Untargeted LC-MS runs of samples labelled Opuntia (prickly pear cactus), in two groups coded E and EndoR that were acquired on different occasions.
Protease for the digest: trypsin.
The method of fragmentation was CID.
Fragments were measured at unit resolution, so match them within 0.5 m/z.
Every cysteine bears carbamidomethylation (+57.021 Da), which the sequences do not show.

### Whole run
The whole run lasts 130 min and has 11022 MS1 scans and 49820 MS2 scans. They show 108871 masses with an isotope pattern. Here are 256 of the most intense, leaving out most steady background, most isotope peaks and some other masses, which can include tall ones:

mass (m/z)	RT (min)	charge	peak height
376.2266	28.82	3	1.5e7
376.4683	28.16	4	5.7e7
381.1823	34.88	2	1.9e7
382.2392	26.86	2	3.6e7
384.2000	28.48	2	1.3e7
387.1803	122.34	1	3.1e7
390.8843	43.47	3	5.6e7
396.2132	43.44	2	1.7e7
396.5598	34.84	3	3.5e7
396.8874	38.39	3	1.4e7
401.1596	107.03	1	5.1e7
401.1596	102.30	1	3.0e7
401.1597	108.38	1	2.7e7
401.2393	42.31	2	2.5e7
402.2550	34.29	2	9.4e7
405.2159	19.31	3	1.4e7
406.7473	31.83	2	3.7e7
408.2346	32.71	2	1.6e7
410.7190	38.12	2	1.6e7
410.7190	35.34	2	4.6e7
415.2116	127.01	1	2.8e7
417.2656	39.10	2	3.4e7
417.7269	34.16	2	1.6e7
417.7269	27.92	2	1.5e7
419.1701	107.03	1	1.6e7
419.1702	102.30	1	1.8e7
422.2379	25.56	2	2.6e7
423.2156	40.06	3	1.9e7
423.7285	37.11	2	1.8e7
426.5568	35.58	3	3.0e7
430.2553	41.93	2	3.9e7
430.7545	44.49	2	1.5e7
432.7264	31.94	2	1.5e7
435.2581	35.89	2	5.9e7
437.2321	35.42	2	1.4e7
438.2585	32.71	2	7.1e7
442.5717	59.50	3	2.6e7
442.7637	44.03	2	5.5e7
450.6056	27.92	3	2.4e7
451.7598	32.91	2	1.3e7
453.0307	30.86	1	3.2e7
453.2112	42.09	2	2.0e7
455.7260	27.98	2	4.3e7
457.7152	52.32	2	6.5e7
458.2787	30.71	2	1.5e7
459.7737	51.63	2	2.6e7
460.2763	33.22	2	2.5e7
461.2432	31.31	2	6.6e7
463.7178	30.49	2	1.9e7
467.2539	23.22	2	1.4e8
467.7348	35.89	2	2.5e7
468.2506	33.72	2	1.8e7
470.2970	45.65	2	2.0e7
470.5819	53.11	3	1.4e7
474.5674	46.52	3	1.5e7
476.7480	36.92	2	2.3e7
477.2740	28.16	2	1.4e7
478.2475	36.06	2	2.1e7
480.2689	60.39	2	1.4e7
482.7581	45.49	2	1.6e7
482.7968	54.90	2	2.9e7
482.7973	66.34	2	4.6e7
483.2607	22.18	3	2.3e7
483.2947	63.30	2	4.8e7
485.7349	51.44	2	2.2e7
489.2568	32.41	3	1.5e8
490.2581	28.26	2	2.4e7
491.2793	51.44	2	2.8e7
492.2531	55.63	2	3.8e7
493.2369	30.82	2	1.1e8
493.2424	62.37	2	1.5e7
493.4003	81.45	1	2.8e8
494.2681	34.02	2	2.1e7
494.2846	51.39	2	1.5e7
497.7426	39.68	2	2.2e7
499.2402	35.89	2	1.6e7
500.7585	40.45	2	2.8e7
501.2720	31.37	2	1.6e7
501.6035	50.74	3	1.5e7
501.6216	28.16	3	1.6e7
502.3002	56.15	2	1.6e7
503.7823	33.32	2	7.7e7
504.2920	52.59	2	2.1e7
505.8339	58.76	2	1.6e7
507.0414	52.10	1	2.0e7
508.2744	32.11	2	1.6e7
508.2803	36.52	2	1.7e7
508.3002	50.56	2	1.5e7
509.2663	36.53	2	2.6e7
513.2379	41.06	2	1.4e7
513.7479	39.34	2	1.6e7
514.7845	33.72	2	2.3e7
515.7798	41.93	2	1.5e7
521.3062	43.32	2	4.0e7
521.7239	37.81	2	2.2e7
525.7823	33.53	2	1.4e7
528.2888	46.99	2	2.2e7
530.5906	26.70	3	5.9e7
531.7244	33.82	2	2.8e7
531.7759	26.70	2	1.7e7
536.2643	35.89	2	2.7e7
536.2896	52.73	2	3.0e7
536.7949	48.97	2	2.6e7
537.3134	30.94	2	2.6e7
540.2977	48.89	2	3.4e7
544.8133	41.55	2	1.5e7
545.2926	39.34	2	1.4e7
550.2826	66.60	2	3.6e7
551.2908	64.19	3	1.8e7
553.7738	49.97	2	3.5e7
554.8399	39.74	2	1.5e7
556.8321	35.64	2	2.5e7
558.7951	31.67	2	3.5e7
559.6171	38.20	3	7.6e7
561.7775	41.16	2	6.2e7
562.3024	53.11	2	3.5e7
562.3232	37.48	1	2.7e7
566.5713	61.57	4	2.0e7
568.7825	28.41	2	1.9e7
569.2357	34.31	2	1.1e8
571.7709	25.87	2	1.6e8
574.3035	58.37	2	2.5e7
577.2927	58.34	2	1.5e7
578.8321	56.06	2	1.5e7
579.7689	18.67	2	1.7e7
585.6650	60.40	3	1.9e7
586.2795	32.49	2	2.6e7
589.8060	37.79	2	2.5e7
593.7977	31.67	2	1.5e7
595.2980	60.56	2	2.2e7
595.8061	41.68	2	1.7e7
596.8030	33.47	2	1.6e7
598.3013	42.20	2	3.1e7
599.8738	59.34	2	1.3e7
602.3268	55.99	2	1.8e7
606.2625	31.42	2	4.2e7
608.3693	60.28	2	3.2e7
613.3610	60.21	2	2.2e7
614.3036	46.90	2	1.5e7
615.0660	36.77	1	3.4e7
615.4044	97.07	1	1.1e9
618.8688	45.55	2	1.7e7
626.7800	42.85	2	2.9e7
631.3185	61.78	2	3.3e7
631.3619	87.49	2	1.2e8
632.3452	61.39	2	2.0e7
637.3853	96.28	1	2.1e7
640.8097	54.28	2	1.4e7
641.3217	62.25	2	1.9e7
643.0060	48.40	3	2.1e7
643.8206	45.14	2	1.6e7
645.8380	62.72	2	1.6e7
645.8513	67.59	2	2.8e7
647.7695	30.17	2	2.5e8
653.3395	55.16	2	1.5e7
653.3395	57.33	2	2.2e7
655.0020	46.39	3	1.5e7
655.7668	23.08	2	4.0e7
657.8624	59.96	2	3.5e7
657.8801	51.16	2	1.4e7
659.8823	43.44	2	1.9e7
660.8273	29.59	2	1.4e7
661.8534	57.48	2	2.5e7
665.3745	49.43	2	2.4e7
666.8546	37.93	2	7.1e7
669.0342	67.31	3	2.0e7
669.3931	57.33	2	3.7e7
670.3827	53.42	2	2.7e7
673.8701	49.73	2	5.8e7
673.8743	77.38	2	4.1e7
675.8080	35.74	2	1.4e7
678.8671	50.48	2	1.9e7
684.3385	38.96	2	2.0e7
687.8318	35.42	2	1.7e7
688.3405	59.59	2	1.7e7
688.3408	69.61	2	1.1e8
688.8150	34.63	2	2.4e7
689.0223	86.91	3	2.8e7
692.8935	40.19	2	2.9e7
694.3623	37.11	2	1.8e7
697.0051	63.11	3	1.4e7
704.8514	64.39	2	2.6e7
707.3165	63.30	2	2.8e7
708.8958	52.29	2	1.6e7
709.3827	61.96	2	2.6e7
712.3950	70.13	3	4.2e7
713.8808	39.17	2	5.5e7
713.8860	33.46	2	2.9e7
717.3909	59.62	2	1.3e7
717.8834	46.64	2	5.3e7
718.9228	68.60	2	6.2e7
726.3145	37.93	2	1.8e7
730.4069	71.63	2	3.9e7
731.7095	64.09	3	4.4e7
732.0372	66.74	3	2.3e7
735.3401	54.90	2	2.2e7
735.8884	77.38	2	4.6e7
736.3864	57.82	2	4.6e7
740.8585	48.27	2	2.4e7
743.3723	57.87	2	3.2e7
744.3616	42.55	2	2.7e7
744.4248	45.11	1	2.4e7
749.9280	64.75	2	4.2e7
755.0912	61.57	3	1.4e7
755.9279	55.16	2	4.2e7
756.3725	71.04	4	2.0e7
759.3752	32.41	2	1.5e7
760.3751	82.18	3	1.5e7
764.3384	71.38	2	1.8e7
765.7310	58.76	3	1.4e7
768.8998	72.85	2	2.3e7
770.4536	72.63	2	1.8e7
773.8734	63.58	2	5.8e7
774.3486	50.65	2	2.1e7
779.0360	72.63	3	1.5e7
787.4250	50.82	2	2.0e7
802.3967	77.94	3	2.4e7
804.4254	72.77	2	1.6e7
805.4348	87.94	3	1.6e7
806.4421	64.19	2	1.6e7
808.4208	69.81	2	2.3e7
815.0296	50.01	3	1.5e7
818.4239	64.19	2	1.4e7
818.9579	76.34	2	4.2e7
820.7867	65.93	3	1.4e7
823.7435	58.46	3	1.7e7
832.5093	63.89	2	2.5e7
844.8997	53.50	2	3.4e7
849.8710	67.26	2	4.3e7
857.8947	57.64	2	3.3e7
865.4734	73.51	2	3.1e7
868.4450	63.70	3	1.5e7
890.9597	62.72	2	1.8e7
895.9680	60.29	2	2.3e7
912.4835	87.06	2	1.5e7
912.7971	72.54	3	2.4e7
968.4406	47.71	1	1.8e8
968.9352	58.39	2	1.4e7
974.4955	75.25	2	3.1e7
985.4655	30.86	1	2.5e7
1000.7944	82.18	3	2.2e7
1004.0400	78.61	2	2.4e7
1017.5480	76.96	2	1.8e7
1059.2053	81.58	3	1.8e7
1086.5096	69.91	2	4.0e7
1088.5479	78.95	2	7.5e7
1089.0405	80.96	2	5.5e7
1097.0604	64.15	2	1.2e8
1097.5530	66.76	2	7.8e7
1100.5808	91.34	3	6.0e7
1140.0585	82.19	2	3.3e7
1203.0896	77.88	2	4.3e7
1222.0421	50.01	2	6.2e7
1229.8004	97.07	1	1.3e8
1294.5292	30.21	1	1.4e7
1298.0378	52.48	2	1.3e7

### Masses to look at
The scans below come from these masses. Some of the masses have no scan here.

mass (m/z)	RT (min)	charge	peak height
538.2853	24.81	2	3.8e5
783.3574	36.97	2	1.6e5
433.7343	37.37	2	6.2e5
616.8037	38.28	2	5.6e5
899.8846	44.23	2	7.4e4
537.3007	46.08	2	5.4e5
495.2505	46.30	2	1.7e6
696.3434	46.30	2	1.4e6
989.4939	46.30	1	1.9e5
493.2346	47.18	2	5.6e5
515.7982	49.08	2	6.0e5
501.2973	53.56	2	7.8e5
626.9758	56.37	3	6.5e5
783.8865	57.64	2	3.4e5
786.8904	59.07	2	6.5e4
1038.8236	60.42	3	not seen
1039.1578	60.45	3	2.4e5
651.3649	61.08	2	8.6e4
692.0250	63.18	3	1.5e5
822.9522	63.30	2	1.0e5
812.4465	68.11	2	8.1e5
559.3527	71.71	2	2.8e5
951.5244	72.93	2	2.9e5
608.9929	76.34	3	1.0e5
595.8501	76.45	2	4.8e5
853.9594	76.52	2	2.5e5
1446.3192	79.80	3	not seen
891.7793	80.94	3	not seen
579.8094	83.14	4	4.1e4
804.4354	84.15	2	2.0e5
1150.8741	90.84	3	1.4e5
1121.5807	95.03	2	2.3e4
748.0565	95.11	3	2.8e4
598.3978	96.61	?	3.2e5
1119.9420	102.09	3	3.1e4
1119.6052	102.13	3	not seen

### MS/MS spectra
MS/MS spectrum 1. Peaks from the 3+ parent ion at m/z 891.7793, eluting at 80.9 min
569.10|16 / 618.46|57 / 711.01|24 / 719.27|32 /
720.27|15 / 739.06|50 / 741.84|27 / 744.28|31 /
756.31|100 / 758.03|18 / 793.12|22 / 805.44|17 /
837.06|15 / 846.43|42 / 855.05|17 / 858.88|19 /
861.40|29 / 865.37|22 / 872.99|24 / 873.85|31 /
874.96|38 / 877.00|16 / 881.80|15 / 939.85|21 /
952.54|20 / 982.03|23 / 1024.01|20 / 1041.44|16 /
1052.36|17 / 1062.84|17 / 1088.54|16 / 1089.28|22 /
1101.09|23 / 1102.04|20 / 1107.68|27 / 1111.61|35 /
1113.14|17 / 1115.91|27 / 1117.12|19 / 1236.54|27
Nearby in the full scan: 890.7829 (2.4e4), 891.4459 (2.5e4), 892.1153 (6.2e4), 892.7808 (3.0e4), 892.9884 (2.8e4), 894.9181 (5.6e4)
Interpretation: LMEGGHIGPFNLGNPGEFTMLELAK selected as M+1 (tentative)
Assigned peaks:
618.46  y11(2+)
719.27  b14(2+)
805.44  y7
861.40  b17(2+)
939.85  y17(2+)
952.54  y8
1041.44  b20-H2O(2+)

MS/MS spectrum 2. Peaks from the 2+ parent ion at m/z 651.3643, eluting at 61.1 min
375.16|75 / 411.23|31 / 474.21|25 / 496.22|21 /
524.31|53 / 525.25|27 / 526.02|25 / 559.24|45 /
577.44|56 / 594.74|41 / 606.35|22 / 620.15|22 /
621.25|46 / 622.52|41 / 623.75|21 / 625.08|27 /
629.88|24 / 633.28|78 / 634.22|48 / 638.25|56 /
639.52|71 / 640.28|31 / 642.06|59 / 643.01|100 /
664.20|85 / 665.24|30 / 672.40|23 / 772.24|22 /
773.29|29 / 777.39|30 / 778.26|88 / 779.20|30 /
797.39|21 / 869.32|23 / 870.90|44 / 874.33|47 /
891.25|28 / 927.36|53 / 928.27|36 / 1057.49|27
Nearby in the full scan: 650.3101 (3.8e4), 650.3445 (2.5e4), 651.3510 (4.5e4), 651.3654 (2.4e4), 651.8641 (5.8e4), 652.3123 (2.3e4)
Interpretation: ALLLLNPDNYR (leaning)
Assigned peaks:
411.23  b4
524.31  b5
559.24  y9(2+)
638.25  b6
642.06  prec-H2O(2+)
664.20  y5
665.24  y5 13C
778.26  y6
779.20  y6 13C
891.25  y7

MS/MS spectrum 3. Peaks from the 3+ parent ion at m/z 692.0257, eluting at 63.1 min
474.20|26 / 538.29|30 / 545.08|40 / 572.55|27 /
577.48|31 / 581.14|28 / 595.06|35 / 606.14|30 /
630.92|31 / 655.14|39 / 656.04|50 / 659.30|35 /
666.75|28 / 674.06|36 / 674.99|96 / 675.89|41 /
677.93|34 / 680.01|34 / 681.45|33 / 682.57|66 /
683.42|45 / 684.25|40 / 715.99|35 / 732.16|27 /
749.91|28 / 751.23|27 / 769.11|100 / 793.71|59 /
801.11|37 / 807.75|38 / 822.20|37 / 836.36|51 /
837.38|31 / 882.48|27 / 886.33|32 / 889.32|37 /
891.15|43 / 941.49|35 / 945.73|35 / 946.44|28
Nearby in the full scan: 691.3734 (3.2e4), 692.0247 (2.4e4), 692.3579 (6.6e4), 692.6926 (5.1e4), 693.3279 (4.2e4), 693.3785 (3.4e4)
Interpretation: PSLYDAYQHIELVAPTTR (confident)
Assigned peaks:
474.20  y4
538.29  b9(2+)
545.08  y5
595.06  b10(2+)
630.92  y16(3+)
659.30  b11(2+)
715.99  b12(2+)
749.91  y13(2+)
801.11  b14(2+)
807.75  y14(2+)
886.33  y8
889.32  y15(2+)
945.73  y16(2+)

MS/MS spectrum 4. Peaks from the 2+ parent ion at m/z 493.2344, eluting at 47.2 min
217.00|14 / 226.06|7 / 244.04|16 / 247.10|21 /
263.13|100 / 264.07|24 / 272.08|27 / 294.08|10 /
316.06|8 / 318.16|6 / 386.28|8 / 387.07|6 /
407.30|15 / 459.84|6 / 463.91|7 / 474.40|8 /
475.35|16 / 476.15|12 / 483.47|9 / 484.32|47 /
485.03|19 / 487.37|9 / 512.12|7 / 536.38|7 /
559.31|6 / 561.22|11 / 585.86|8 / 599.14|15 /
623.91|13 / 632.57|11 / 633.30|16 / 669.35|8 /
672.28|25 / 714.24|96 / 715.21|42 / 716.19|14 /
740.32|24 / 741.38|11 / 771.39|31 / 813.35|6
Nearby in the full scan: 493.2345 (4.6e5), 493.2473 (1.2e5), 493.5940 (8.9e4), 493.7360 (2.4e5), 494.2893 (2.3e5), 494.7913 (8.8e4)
Interpretation: DGVDSFAFK (confident)
Assigned peaks:
244.04  a3
272.08  b3
294.08  y2
407.30  y7(2+)
484.32  prec-H2O(2+)
512.12  y4
599.14  y5
714.24  y6
715.21  y6 13C
813.35  y7

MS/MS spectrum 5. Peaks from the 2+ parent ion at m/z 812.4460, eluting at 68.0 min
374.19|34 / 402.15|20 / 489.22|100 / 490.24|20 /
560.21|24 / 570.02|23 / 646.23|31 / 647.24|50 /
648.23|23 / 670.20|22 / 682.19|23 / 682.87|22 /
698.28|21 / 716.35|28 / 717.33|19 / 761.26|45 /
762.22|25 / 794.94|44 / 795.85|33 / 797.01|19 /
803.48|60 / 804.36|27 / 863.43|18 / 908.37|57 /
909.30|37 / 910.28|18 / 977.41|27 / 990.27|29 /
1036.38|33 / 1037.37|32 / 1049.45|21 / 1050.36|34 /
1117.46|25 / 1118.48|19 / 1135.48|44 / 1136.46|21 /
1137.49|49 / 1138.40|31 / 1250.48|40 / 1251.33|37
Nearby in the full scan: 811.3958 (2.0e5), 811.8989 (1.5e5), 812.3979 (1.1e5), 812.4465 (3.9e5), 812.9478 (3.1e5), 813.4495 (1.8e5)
Interpretation: IFILTQFNSASLNR (confident)
Assigned peaks:
374.19  b3
402.15  y3
489.22  y4
490.24  y4 13C
560.21  y5
647.24  y6
648.23  y6 13C
682.19  y12(2+)
698.28  b6-H2O
716.35  b6
761.26  y7
762.22  y7 13C
803.48  prec-H2O(2+)
863.43  b7
908.37  y8
909.30  y8 13C
977.41  b8
1036.38  y9
1117.46  b10-H2O
1135.48  b10
1136.46  b10 13C
1137.49  y10
1138.40  y10 13C
1250.48  y11
1251.33  y11 13C

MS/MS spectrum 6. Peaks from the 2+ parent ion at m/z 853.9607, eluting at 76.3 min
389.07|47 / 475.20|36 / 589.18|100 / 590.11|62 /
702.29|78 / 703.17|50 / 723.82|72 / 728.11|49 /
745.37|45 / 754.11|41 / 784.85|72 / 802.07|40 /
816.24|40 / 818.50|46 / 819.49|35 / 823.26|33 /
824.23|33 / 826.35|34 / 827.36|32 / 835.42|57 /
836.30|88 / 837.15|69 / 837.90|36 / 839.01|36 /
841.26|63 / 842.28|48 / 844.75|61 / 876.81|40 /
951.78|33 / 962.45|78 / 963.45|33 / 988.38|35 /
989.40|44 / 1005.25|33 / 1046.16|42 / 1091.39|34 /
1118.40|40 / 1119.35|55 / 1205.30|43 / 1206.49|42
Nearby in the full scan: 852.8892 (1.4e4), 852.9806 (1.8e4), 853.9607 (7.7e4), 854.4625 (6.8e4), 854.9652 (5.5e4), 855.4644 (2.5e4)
Interpretation: LFQLNELFLNEAQK (confident)
Assigned peaks:
389.07  b3
475.20  y4
589.18  y5
702.29  y6
723.82  y12(2+)
745.37  b6
844.75  prec-H2O(2+)
962.45  y8
963.45  y8 13C
1091.39  y9

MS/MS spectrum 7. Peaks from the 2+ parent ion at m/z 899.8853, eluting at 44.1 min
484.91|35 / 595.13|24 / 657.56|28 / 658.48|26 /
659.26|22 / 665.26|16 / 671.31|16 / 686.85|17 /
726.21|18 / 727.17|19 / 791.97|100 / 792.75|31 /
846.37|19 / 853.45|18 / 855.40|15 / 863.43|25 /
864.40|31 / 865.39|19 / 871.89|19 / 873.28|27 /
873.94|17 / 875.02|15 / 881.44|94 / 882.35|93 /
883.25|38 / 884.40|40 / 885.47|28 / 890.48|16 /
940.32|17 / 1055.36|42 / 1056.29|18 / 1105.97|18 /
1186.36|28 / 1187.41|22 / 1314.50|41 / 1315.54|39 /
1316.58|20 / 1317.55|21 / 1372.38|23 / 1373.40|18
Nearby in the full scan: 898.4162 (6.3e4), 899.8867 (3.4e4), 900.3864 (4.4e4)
Interpretation: ESPIWMDSSTTEQCK (confident)
Assigned peaks:
595.13  b5-H2O
665.26  y5
686.85  y11(2+)
726.21  b6-H2O
791.97  y13(2+)
853.45  y7
940.32  y8
1055.36  y9
1056.29  y9 13C
1186.36  y10
1187.41  y10 13C
1372.38  y11
1373.40  y11 13C

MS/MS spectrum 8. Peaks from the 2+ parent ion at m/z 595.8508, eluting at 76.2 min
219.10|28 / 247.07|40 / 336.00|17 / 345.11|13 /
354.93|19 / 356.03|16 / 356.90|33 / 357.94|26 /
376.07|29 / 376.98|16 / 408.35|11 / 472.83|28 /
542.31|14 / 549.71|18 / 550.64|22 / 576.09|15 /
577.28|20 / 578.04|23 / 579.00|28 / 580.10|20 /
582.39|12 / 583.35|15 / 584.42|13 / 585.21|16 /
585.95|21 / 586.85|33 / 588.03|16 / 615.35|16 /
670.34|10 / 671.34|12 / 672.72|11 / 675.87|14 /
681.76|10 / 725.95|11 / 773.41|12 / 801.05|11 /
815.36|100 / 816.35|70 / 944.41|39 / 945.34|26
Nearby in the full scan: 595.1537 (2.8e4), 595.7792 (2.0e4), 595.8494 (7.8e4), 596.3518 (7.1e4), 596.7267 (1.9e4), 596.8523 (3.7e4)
Interpretation: VFEPIFLLGR (confident)
Assigned peaks:
219.10  a2
247.07  b2
345.11  y3
376.07  b3
408.35  y7(2+)
472.83  y8(2+)
586.85  prec-H2O(2+)
815.36  y7
944.41  y8
945.34  y8 13C

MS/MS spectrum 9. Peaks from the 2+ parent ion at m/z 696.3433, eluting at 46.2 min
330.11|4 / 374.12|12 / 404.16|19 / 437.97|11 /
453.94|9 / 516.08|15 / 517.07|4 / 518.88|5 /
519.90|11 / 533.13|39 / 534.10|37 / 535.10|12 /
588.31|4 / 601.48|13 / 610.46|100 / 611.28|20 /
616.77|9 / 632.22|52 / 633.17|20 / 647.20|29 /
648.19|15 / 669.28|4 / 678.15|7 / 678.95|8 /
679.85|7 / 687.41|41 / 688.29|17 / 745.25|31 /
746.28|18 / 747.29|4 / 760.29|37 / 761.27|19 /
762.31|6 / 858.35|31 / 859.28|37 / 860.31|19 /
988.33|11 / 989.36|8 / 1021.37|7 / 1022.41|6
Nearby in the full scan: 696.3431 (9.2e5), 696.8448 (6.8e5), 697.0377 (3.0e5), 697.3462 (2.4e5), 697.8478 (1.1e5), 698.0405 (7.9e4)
Interpretation: GDPTYLIVENDR (confident)
Assigned peaks:
404.16  y3
516.08  b5-H2O or y4-NH3
533.13  y4
610.46  y10(2+)
632.22  y5
633.17  y5 13C
647.20  b6
648.19  b6 13C
687.41  prec-H2O(2+)
745.25  y6
746.28  y6 13C
760.29  b7
761.27  b7 13C
858.35  y7
859.28  b8
860.31  b8 13C
988.33  b9
989.36  b9 13C
1021.37  y8

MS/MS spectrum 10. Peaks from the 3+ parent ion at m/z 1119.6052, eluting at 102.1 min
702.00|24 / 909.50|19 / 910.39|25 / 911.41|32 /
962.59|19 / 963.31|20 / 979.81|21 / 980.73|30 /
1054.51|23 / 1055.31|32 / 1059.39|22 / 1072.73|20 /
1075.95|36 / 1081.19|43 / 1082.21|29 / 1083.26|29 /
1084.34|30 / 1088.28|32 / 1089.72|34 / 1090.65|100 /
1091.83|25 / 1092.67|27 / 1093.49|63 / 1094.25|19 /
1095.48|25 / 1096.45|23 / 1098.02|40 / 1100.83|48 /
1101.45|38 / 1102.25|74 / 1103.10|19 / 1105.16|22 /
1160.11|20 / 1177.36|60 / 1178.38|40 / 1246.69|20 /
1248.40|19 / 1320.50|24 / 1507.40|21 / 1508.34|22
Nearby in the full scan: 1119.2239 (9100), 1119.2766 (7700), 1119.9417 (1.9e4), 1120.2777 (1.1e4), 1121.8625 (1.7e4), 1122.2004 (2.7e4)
Interpretation: KGSIGIIAPMAIGFIVGANILAAGPFSGGSMNPAR selected as M+1 (tentative)
Assigned peaks:
962.59  b20(2+)
1054.51  b22(2+)
1081.19  b23-H2O(2+)
1177.36  y12
1178.38  y12 13C
1248.40  y13
1507.40  b32(2+)

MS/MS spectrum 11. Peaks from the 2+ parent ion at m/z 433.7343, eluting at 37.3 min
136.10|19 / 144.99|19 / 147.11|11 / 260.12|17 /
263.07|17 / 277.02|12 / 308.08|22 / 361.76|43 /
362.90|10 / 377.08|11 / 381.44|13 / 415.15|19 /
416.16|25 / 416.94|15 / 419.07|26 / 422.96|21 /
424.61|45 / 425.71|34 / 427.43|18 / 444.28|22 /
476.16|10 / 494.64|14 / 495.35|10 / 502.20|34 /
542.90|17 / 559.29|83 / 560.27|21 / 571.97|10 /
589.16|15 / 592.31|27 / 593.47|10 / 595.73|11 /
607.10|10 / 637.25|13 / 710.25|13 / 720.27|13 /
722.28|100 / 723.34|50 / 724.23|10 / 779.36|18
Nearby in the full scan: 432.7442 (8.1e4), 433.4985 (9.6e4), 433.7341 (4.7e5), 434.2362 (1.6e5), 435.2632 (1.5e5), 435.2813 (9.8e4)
Interpretation: SGYDALLK (confident)
Assigned peaks:
136.10  Imm-Y
144.99  b2
147.11  y1
260.12  y2
308.08  b3
361.76  y6(2+)
422.96  b4
424.61  prec-H2O(2+)
444.28  y4
476.16  b5-H2O
559.29  y5
560.27  y5 13C
589.16  b6-H2O
607.10  b6
720.27  b7
722.28  y6
723.34  y6 13C
779.36  y7

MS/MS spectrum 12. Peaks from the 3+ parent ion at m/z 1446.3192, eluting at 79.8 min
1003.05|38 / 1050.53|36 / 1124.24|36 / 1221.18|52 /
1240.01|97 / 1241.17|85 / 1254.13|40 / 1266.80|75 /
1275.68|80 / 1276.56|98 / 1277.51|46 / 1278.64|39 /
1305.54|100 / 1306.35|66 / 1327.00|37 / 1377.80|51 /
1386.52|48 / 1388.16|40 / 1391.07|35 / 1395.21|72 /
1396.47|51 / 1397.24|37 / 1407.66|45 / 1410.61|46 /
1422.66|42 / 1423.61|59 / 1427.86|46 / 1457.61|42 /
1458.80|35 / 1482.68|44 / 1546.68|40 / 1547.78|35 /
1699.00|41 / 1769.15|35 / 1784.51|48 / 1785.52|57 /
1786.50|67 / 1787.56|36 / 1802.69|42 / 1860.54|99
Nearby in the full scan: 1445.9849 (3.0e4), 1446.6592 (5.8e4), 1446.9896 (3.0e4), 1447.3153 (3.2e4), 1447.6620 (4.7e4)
Interpretation: no confident match

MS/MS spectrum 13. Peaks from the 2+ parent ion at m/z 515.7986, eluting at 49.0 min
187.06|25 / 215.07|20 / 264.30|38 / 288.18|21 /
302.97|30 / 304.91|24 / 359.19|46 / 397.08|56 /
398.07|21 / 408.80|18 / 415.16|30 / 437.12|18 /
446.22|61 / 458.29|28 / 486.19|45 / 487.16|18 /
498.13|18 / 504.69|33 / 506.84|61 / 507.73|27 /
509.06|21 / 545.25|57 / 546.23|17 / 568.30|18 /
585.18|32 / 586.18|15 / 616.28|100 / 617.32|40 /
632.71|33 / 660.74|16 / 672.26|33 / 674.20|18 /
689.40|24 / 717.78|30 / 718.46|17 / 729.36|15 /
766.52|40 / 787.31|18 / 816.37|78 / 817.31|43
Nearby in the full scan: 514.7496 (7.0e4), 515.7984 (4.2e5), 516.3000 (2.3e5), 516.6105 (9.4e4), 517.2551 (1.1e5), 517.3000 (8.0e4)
Interpretation: DVSIAVSALR (confident)
Assigned peaks:
187.06  a2
215.07  b2
288.18  y2
359.19  y3
397.08  b4-H2O
398.07  b4-H2O 13C
408.80  y8(2+)
415.16  b4
446.22  y4
458.29  y9(2+)
486.19  b5
487.16  b5 13C
506.84  prec-H2O(2+)
545.25  y5
546.23  y5 13C
585.18  b6
586.18  b6 13C
616.28  y6
617.32  y6 13C
672.26  b7
729.36  y7
816.37  y8
817.31  y8 13C

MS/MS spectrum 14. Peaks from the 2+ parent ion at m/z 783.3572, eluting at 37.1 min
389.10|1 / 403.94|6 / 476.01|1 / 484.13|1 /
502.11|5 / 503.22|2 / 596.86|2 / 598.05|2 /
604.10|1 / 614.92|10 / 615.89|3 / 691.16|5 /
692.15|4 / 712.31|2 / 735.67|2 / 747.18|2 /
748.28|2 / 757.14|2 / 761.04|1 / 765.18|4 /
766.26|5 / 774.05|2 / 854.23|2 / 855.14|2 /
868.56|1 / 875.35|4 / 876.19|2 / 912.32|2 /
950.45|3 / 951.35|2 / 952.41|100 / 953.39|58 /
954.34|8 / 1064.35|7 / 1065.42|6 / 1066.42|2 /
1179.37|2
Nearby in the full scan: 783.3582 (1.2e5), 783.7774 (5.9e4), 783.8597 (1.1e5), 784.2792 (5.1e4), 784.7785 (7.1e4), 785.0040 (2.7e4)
Interpretation: IGDTDPLYSQEGDR (fairly confident)
Assigned peaks:
502.11  b5
503.22  b5 13C
691.16  y6
712.31  b7
875.35  b8
876.19  b8 13C
950.45  y8-NH3
951.35  y8-NH3 13C
1064.35  y9
1065.42  y9 13C

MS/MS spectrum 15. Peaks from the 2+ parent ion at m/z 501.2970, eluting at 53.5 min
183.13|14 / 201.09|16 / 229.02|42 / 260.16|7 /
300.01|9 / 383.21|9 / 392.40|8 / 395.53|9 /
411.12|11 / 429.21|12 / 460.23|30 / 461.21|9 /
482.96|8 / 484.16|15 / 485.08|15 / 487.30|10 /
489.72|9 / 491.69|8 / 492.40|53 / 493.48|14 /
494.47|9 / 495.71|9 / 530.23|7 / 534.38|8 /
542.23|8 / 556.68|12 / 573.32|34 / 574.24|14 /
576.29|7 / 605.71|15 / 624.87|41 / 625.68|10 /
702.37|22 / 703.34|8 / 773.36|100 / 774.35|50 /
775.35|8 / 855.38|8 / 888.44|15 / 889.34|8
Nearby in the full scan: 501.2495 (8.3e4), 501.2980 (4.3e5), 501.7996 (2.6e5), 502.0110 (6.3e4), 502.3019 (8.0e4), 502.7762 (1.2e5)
Interpretation: IDAELSLLK (confident)
Assigned peaks:
201.09  a2
229.02  b2
260.16  y2
300.01  b3
411.12  b4-H2O
429.21  b4
460.23  y4
461.21  y4 13C
492.40  prec-H2O(2+)
542.23  b5
573.32  y5
574.24  y5 13C
702.37  y6
703.34  y6 13C
773.36  y7
774.35  y7 13C
855.38  b8
888.44  y8
889.34  y8 13C

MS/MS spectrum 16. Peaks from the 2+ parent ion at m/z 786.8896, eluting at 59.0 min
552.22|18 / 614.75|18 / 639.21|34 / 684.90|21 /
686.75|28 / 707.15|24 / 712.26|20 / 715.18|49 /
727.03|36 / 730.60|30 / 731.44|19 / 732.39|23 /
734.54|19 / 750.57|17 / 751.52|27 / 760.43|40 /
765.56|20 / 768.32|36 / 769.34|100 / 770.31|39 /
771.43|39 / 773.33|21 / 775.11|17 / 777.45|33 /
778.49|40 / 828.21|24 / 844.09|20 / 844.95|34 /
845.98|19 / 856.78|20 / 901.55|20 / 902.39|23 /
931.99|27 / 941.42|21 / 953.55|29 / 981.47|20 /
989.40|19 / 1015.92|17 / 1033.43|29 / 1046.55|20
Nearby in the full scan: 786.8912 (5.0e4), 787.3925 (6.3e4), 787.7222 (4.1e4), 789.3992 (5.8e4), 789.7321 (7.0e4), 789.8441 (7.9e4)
Interpretation: SLAACELLYNAGYK (fairly confident)
Assigned peaks:
552.22  y5
686.75  y12(2+)
715.18  y6
777.45  prec-H2O(2+)
828.21  y7
941.42  y8

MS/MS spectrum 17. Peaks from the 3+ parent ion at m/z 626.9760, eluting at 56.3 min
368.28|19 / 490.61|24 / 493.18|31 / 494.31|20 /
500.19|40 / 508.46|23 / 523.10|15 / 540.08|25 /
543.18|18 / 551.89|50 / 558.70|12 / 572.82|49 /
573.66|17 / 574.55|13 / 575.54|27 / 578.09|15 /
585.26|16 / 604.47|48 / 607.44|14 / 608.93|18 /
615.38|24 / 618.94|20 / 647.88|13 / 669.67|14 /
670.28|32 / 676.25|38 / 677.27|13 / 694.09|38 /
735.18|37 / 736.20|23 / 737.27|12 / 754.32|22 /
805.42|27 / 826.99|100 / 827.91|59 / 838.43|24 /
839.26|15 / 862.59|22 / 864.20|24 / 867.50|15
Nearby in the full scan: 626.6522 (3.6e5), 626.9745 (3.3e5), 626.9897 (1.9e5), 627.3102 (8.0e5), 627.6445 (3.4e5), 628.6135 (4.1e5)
Interpretation: KVPFISDDLELECEGK (leaning); alternatively KVPFISDDLEIECEGK (doubtful)
Assigned peaks (first sequence):
368.28  y6(2+)
493.18  y4
508.46  b9(2+)
572.82  b10(2+)
585.26  b5
604.47  y10(2+)
647.88  y11(2+)
694.09  b12(2+)
735.18  y6
736.20  y6 13C
838.43  b14(2+)
864.20  y7

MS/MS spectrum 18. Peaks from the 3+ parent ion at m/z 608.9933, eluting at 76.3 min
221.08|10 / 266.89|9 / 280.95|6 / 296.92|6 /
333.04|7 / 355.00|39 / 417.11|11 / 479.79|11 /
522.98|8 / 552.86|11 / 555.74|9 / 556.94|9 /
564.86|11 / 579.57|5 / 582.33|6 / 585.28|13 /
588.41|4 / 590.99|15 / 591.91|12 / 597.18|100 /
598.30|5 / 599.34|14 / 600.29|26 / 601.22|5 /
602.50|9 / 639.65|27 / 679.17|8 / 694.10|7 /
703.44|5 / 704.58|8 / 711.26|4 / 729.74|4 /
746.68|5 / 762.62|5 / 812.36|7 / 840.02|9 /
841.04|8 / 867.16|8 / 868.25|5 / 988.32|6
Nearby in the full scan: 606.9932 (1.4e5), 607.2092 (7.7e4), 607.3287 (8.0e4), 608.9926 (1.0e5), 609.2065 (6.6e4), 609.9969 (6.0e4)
Interpretation: FGLVGSGIGAVSTAGFAWK (tentative)
Assigned peaks:
333.04  y2
417.11  b4
479.79  b11(2+)
564.86  b13-H2O(2+)
600.29  b14-H2O(2+) or b7-H2O
679.17  y6
704.58  y15(2+)
711.26  b16(2+)
746.68  b17(2+)
840.02  b18(2+)
867.16  y8
868.25  y8 13C

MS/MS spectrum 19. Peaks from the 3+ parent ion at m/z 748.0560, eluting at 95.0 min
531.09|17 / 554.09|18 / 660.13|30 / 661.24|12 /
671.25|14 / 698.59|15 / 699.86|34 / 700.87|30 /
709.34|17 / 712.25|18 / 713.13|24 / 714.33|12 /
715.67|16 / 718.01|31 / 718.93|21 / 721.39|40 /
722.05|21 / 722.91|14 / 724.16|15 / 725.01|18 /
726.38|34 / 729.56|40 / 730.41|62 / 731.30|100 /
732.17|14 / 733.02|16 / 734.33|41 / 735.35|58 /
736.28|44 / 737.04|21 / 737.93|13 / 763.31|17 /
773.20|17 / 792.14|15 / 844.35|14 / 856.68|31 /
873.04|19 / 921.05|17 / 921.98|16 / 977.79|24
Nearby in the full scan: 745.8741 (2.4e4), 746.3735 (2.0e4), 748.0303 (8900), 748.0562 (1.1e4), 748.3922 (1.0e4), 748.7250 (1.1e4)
Interpretation: LAAEILMQNWDIALEELNR (fairly confident)
Assigned peaks:
531.09  y4
660.13  y5
661.24  y5 13C
699.86  b12(2+)
726.38  b13-H2O(2+)
735.35  b13(2+)
792.14  b14(2+)
844.35  y7
856.68  b15(2+)
873.04  y14(2+)
977.79  b17(2+)

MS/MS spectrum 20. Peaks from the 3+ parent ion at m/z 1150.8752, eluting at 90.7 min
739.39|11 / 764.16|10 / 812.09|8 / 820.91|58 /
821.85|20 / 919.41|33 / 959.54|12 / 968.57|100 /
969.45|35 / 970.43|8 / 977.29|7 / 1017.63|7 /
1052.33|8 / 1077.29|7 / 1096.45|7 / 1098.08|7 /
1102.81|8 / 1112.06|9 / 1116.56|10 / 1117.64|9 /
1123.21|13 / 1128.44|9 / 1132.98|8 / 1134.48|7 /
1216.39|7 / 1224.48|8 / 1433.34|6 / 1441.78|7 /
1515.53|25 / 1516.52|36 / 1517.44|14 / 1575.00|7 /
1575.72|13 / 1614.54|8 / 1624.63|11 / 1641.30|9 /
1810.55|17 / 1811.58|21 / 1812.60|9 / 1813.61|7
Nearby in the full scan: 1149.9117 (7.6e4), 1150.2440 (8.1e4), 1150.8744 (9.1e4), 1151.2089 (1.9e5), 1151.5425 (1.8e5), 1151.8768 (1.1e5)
Interpretation: LSGDDVGELHYQYYPVVPAEVVEQEMAEVGGA (fairly confident)
Assigned peaks:
739.39  b13(2+)
820.91  b14(2+)
919.41  b16(2+)
959.54  b17-H2O(2+)
968.57  b17(2+)
1052.33  b19(2+)
1216.39  b22(2+)
1515.53  y15
1575.00  b28(2+)
1614.54  y16
1624.63  b29(2+)
1810.55  y18
1811.58  y18 13C

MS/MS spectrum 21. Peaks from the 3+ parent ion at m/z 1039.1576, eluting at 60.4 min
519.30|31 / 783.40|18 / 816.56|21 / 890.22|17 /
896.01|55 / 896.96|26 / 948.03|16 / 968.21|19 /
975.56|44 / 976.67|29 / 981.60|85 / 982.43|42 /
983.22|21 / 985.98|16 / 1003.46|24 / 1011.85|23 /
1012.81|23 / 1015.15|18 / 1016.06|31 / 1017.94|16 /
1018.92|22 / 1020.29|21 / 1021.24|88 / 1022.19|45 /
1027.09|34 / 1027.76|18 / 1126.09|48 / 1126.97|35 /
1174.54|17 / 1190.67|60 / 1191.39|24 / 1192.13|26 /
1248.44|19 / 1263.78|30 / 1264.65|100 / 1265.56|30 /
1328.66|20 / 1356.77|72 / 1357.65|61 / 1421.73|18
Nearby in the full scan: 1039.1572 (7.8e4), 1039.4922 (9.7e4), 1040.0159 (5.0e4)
Interpretation: ATTEGQFESQEELVDSNVLPYCNIDKK selected as M+1 (leaning)
Assigned peaks:
519.30  y8(2+)
783.40  y13(2+)
948.03  y24(3+)
981.60  y25(3+)
1015.15  y26(3+)
1018.92  y17(2+)
1126.09  y19(2+)
1190.67  y20(2+)
1191.39  b11-NH3
1356.77  y23(2+)

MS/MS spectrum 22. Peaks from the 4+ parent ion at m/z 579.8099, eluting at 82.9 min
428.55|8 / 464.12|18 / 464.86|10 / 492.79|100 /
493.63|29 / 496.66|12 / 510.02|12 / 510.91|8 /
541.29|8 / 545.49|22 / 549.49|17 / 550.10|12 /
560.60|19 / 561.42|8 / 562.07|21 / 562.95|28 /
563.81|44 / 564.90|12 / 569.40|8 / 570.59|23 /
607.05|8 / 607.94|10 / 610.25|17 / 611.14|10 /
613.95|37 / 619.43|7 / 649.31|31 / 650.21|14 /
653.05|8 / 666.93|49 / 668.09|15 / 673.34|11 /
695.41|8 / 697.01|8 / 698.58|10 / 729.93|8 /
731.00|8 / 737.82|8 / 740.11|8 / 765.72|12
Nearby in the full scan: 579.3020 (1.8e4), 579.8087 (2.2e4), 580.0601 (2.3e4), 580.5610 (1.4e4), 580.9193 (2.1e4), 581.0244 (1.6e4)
Interpretation: GIGHAIVEELAELGAIVHTCAR (fairly confident)
Assigned peaks:
492.79  y9(2+)
549.49  y10(2+) or b6
610.25  b12(2+)
613.95  y11(2+)
649.31  y12(2+)
666.93  b13(2+)
695.41  b14(2+)

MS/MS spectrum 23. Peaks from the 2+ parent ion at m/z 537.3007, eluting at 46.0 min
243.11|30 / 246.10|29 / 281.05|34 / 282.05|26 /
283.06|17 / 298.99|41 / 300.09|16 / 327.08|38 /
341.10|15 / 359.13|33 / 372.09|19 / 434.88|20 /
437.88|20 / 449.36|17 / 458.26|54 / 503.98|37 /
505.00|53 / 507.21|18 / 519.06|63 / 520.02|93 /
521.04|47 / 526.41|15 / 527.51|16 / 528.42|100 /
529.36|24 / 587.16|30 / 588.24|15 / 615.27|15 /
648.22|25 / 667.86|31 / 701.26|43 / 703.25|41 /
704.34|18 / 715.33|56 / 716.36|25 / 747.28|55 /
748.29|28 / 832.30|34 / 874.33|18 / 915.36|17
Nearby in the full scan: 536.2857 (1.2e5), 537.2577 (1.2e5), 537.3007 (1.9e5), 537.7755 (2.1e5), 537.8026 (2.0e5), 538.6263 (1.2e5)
Interpretation: SASLQDIIAR (fairly confident); alternatively ASSEGLGLLAR (doubtful)
Assigned peaks (first sequence):
246.10  b3 or y2
341.10  b4-H2O
359.13  b4 or y3
449.36  y8-H2O(2+)
458.26  y8(2+)
528.42  prec-H2O(2+)
587.16  y5
588.24  y5 13C
715.33  y6
716.36  y6 13C
915.36  y8

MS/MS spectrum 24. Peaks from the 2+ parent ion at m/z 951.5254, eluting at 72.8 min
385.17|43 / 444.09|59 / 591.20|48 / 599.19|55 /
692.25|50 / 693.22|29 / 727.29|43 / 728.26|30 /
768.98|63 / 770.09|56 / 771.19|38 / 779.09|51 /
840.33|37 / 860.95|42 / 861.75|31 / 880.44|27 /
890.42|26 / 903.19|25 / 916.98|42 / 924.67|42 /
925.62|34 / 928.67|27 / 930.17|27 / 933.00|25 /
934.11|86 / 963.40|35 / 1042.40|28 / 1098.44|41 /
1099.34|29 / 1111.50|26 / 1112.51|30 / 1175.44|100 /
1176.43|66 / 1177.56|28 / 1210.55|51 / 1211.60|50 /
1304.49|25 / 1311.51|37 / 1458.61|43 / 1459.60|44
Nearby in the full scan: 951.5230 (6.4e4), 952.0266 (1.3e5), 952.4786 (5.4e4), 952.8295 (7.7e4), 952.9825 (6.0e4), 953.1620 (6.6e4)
Interpretation: VETGVLKPGMVVTFGPTGL (tentative); alternatively VETGVIKPGMVVTFGPTGL (tentative)
Assigned peaks (first sequence):
444.09  y5
591.20  y6
599.19  b6
692.25  y7
693.22  y7 13C
727.29  b7
890.42  y9
1111.50  b11
1175.44  y12
1176.43  y12 13C
1210.55  b12
1311.51  b13
1458.61  b14
1459.60  b14 13C

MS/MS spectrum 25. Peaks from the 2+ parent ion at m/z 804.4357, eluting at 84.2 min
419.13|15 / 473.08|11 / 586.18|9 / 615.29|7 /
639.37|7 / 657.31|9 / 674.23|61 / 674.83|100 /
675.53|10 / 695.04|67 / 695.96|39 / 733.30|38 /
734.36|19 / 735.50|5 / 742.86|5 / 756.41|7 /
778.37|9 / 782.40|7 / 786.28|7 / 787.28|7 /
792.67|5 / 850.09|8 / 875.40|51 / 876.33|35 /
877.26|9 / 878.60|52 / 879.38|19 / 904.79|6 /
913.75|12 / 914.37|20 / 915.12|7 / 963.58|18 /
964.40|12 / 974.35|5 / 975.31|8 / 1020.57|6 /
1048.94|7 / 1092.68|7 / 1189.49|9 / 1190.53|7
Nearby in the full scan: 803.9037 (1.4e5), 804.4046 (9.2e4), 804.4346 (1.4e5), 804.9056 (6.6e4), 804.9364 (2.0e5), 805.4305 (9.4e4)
Interpretation: FLPFEVPYPVPFR (leaning)
Assigned peaks:
419.13  y3
615.29  y5
674.83  y11(2+)
733.30  b6
734.36  b6 13C
778.37  y6
875.40  y7
876.33  y7 13C
974.35  y8
1189.49  b10
1190.53  b10 13C

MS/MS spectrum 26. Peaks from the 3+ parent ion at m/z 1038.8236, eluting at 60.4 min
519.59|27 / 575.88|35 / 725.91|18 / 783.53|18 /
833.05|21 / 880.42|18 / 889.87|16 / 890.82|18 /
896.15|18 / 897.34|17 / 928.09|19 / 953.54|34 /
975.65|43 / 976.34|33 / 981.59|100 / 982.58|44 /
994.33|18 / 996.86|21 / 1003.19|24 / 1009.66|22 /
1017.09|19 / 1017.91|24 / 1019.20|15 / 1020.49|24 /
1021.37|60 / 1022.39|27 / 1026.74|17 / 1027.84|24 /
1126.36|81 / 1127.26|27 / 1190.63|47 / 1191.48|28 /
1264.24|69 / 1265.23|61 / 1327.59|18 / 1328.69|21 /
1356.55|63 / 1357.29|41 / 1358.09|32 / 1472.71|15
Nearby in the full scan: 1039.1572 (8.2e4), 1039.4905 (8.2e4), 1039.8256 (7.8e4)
Interpretation: ATTEGQFESQEELVDSNVLPYCNIDKK (fairly confident)
Assigned peaks:
519.59  y8(2+)
575.88  y9(2+)
725.91  b13(2+) or y12(2+)
783.53  y13(2+)
833.05  y14(2+) or b15(2+)
889.87  y15(2+)
981.59  y25(3+)
1020.49  y8-NH3
1126.36  y19(2+)
1190.63  y20(2+)
1264.24  y21(2+)
1356.55  y23(2+)

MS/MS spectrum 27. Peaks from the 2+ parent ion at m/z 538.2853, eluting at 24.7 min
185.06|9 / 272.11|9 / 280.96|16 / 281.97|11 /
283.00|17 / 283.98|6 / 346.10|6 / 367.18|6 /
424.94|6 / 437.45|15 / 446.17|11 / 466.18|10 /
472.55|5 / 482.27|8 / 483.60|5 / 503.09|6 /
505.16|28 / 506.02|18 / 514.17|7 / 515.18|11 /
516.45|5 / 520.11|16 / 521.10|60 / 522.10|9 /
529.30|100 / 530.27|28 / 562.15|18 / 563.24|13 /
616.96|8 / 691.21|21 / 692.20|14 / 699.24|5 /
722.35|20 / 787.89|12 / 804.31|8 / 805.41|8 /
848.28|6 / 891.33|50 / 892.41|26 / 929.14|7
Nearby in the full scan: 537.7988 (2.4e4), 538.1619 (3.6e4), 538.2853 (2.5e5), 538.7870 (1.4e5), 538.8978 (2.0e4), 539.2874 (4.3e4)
Interpretation: IASLESEAQK (confident)
Assigned peaks:
185.06  b2
272.11  b3
346.10  y3
367.18  b4-H2O
446.17  y8(2+)
514.17  b5
529.30  prec-H2O(2+)
562.15  y5
691.21  y6
804.31  y7
891.33  y8
892.41  y8 13C

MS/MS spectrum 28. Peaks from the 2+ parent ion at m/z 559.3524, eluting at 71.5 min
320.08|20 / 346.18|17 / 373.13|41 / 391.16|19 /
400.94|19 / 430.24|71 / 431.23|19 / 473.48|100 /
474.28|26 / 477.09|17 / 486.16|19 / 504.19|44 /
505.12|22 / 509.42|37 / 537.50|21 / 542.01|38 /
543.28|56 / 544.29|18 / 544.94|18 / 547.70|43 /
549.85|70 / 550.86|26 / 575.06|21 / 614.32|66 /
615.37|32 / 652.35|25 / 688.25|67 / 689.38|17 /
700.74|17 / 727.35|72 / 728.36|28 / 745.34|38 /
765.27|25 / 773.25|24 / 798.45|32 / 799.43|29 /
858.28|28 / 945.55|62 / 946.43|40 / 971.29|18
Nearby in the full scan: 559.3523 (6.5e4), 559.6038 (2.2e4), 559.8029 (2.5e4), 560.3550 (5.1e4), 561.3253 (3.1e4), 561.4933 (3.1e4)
Interpretation: TAFALALGIIK (confident)
Assigned peaks:
320.08  b3
373.13  y3 or b4-H2O
391.16  b4
430.24  y4
431.23  y4 13C
473.48  y9(2+)
486.16  b5-H2O
504.19  b5
543.28  y5
544.29  y5 13C
614.32  y6
615.37  y6 13C
688.25  b7
689.38  b7 13C
727.35  y7
728.36  y7 13C
745.34  b8
798.45  y8
858.28  b9
945.55  y9
946.43  y9 13C

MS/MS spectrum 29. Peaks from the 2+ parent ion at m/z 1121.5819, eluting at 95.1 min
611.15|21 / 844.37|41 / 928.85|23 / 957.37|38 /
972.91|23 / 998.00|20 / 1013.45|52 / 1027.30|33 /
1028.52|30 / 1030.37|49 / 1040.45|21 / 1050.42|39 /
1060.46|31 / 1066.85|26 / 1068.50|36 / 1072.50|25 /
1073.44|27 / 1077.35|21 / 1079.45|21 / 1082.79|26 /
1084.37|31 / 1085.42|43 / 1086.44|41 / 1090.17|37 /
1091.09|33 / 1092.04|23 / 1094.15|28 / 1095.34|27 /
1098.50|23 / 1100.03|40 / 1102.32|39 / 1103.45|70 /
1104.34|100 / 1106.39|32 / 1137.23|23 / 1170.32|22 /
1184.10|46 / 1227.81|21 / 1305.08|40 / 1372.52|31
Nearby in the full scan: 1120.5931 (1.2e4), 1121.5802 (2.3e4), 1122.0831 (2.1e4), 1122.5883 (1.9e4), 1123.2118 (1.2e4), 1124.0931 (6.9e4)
Interpretation: LAAEILMQNWDIALEELNR (fairly confident)
Assigned peaks:
611.15  b6
844.37  y7
957.37  y8
1072.50  y9
1170.32  b10
1372.52  y11

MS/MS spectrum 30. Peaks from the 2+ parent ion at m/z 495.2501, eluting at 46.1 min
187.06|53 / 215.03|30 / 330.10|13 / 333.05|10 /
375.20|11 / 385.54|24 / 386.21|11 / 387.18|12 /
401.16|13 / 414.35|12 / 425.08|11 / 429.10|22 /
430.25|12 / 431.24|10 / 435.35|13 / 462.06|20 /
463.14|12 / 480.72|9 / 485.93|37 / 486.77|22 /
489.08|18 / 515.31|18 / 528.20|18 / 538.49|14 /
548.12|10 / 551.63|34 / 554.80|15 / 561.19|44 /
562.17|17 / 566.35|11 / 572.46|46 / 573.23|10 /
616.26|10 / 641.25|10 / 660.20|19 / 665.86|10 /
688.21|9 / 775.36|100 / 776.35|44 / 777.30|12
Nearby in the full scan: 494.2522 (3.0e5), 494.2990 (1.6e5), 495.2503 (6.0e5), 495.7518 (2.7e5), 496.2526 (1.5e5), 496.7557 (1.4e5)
Interpretation: DVDVVEWK (confident)
Assigned peaks:
187.06  a2
215.03  b2
330.10  b3
333.05  y2
401.16  a4
429.10  b4
462.06  y3
485.93  prec-H2O(2+)
528.20  b5
561.19  y4
562.17  y4 13C
660.20  y5
775.36  y6
776.35  y6 13C

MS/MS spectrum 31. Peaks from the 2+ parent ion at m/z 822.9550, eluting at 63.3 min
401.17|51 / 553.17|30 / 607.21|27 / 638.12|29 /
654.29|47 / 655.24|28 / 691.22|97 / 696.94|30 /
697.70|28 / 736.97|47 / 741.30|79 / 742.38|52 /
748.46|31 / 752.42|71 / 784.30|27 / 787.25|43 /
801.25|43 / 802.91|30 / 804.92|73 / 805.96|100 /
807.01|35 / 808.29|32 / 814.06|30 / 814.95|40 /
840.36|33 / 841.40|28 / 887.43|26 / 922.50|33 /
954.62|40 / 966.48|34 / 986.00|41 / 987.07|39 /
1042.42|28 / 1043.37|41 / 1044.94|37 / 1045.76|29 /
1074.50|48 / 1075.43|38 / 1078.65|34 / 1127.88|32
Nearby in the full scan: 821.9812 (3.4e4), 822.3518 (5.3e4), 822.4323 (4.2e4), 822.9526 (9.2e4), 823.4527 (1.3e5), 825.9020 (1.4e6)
Interpretation: ATLN[Deamidated]GISFVSPATPIR (fairly confident)
Assigned peaks:
401.17  b4
553.17  b6-H2O
654.29  y6
736.97  y14(2+)
741.30  y7
787.25  b8-H2O or y15(2+)
814.06  prec-H2O(2+)
840.36  y8
887.43  b9-NH3
1074.50  y10
1075.43  y10 13C

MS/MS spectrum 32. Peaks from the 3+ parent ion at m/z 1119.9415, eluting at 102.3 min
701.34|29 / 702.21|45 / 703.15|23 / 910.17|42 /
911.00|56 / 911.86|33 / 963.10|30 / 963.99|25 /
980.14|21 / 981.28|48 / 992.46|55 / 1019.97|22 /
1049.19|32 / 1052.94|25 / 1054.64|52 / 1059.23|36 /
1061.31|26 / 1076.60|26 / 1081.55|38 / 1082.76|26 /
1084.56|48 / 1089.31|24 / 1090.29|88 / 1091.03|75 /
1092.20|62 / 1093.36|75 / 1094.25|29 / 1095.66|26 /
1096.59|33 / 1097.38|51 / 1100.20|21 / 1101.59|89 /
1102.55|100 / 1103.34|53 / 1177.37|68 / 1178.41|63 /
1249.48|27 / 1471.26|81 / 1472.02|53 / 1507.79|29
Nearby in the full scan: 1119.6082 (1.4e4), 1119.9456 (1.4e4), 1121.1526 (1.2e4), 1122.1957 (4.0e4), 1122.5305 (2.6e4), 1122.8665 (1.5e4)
Interpretation: KGSIGIIAPMAIGFIVGANILAAGPFSGGSMNPAR selected as M+2 (doubtful)
Assigned peaks:
1054.64  b22(2+)
1090.29  b23(2+)
1102.55  y23(2+)
1177.37  y12
1178.41  y12 13C
1507.79  b32(2+)

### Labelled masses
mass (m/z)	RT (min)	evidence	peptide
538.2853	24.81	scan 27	IASLESEAQK
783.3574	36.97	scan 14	IGDTDPLYSQEGDR
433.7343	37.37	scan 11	SGYDALLK
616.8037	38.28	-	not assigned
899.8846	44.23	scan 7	ESPIWMDSSTTEQCK
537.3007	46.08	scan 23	SASLQDIIAR
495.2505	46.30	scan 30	DVDVVEWK
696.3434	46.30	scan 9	GDPTYLIVENDR
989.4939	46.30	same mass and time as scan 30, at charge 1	DVDVVEWK
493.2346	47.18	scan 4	DGVDSFAFK
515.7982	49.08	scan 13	DVSIAVSALR
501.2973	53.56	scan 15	IDAELSLLK
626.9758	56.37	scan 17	KVPFISDDLELECEGK (I or L uncertain)
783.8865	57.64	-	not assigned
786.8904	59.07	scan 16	SLAACELLYNAGYK
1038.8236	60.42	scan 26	ATTEGQFESQEELVDSNVLPYCNIDKK
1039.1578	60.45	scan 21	ATTEGQFESQEELVDSNVLPYCNIDKK selected as M+1 (uncertain)
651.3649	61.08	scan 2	ALLLLNPDNYR (uncertain)
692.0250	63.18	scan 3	PSLYDAYQHIELVAPTTR
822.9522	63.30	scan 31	ATLN[Deamidated]GISFVSPATPIR
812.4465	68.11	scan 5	IFILTQFNSASLNR
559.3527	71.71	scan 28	TAFALALGIIK
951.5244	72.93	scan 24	VETGVLKPGMVVTFGPTGL (I or L uncertain)
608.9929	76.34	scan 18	FGLVGSGIGAVSTAGFAWK (uncertain)
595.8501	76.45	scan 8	VFEPIFLLGR
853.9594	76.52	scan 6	LFQLNELFLNEAQK
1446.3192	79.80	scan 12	not assigned
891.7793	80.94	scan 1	LMEGGHIGPFNLGNPGEFTMLELAK selected as M+1 (uncertain)
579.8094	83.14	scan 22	GIGHAIVEELAELGAIVHTCAR
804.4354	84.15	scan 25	FLPFEVPYPVPFR (uncertain)
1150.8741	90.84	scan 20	LSGDDVGELHYQYYPVVPAEVVEQEMAEVGGA
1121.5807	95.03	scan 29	LAAEILMQNWDIALEELNR
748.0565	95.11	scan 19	LAAEILMQNWDIALEELNR
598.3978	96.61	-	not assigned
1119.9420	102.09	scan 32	KGSIGIIAPMAIGFIVGANILAAGPFSGGSMNPAR selected as M+2 (only a guess)
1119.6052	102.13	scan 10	KGSIGIIAPMAIGFIVGANILAAGPFSGGSMNPAR selected as M+1 (only a guess)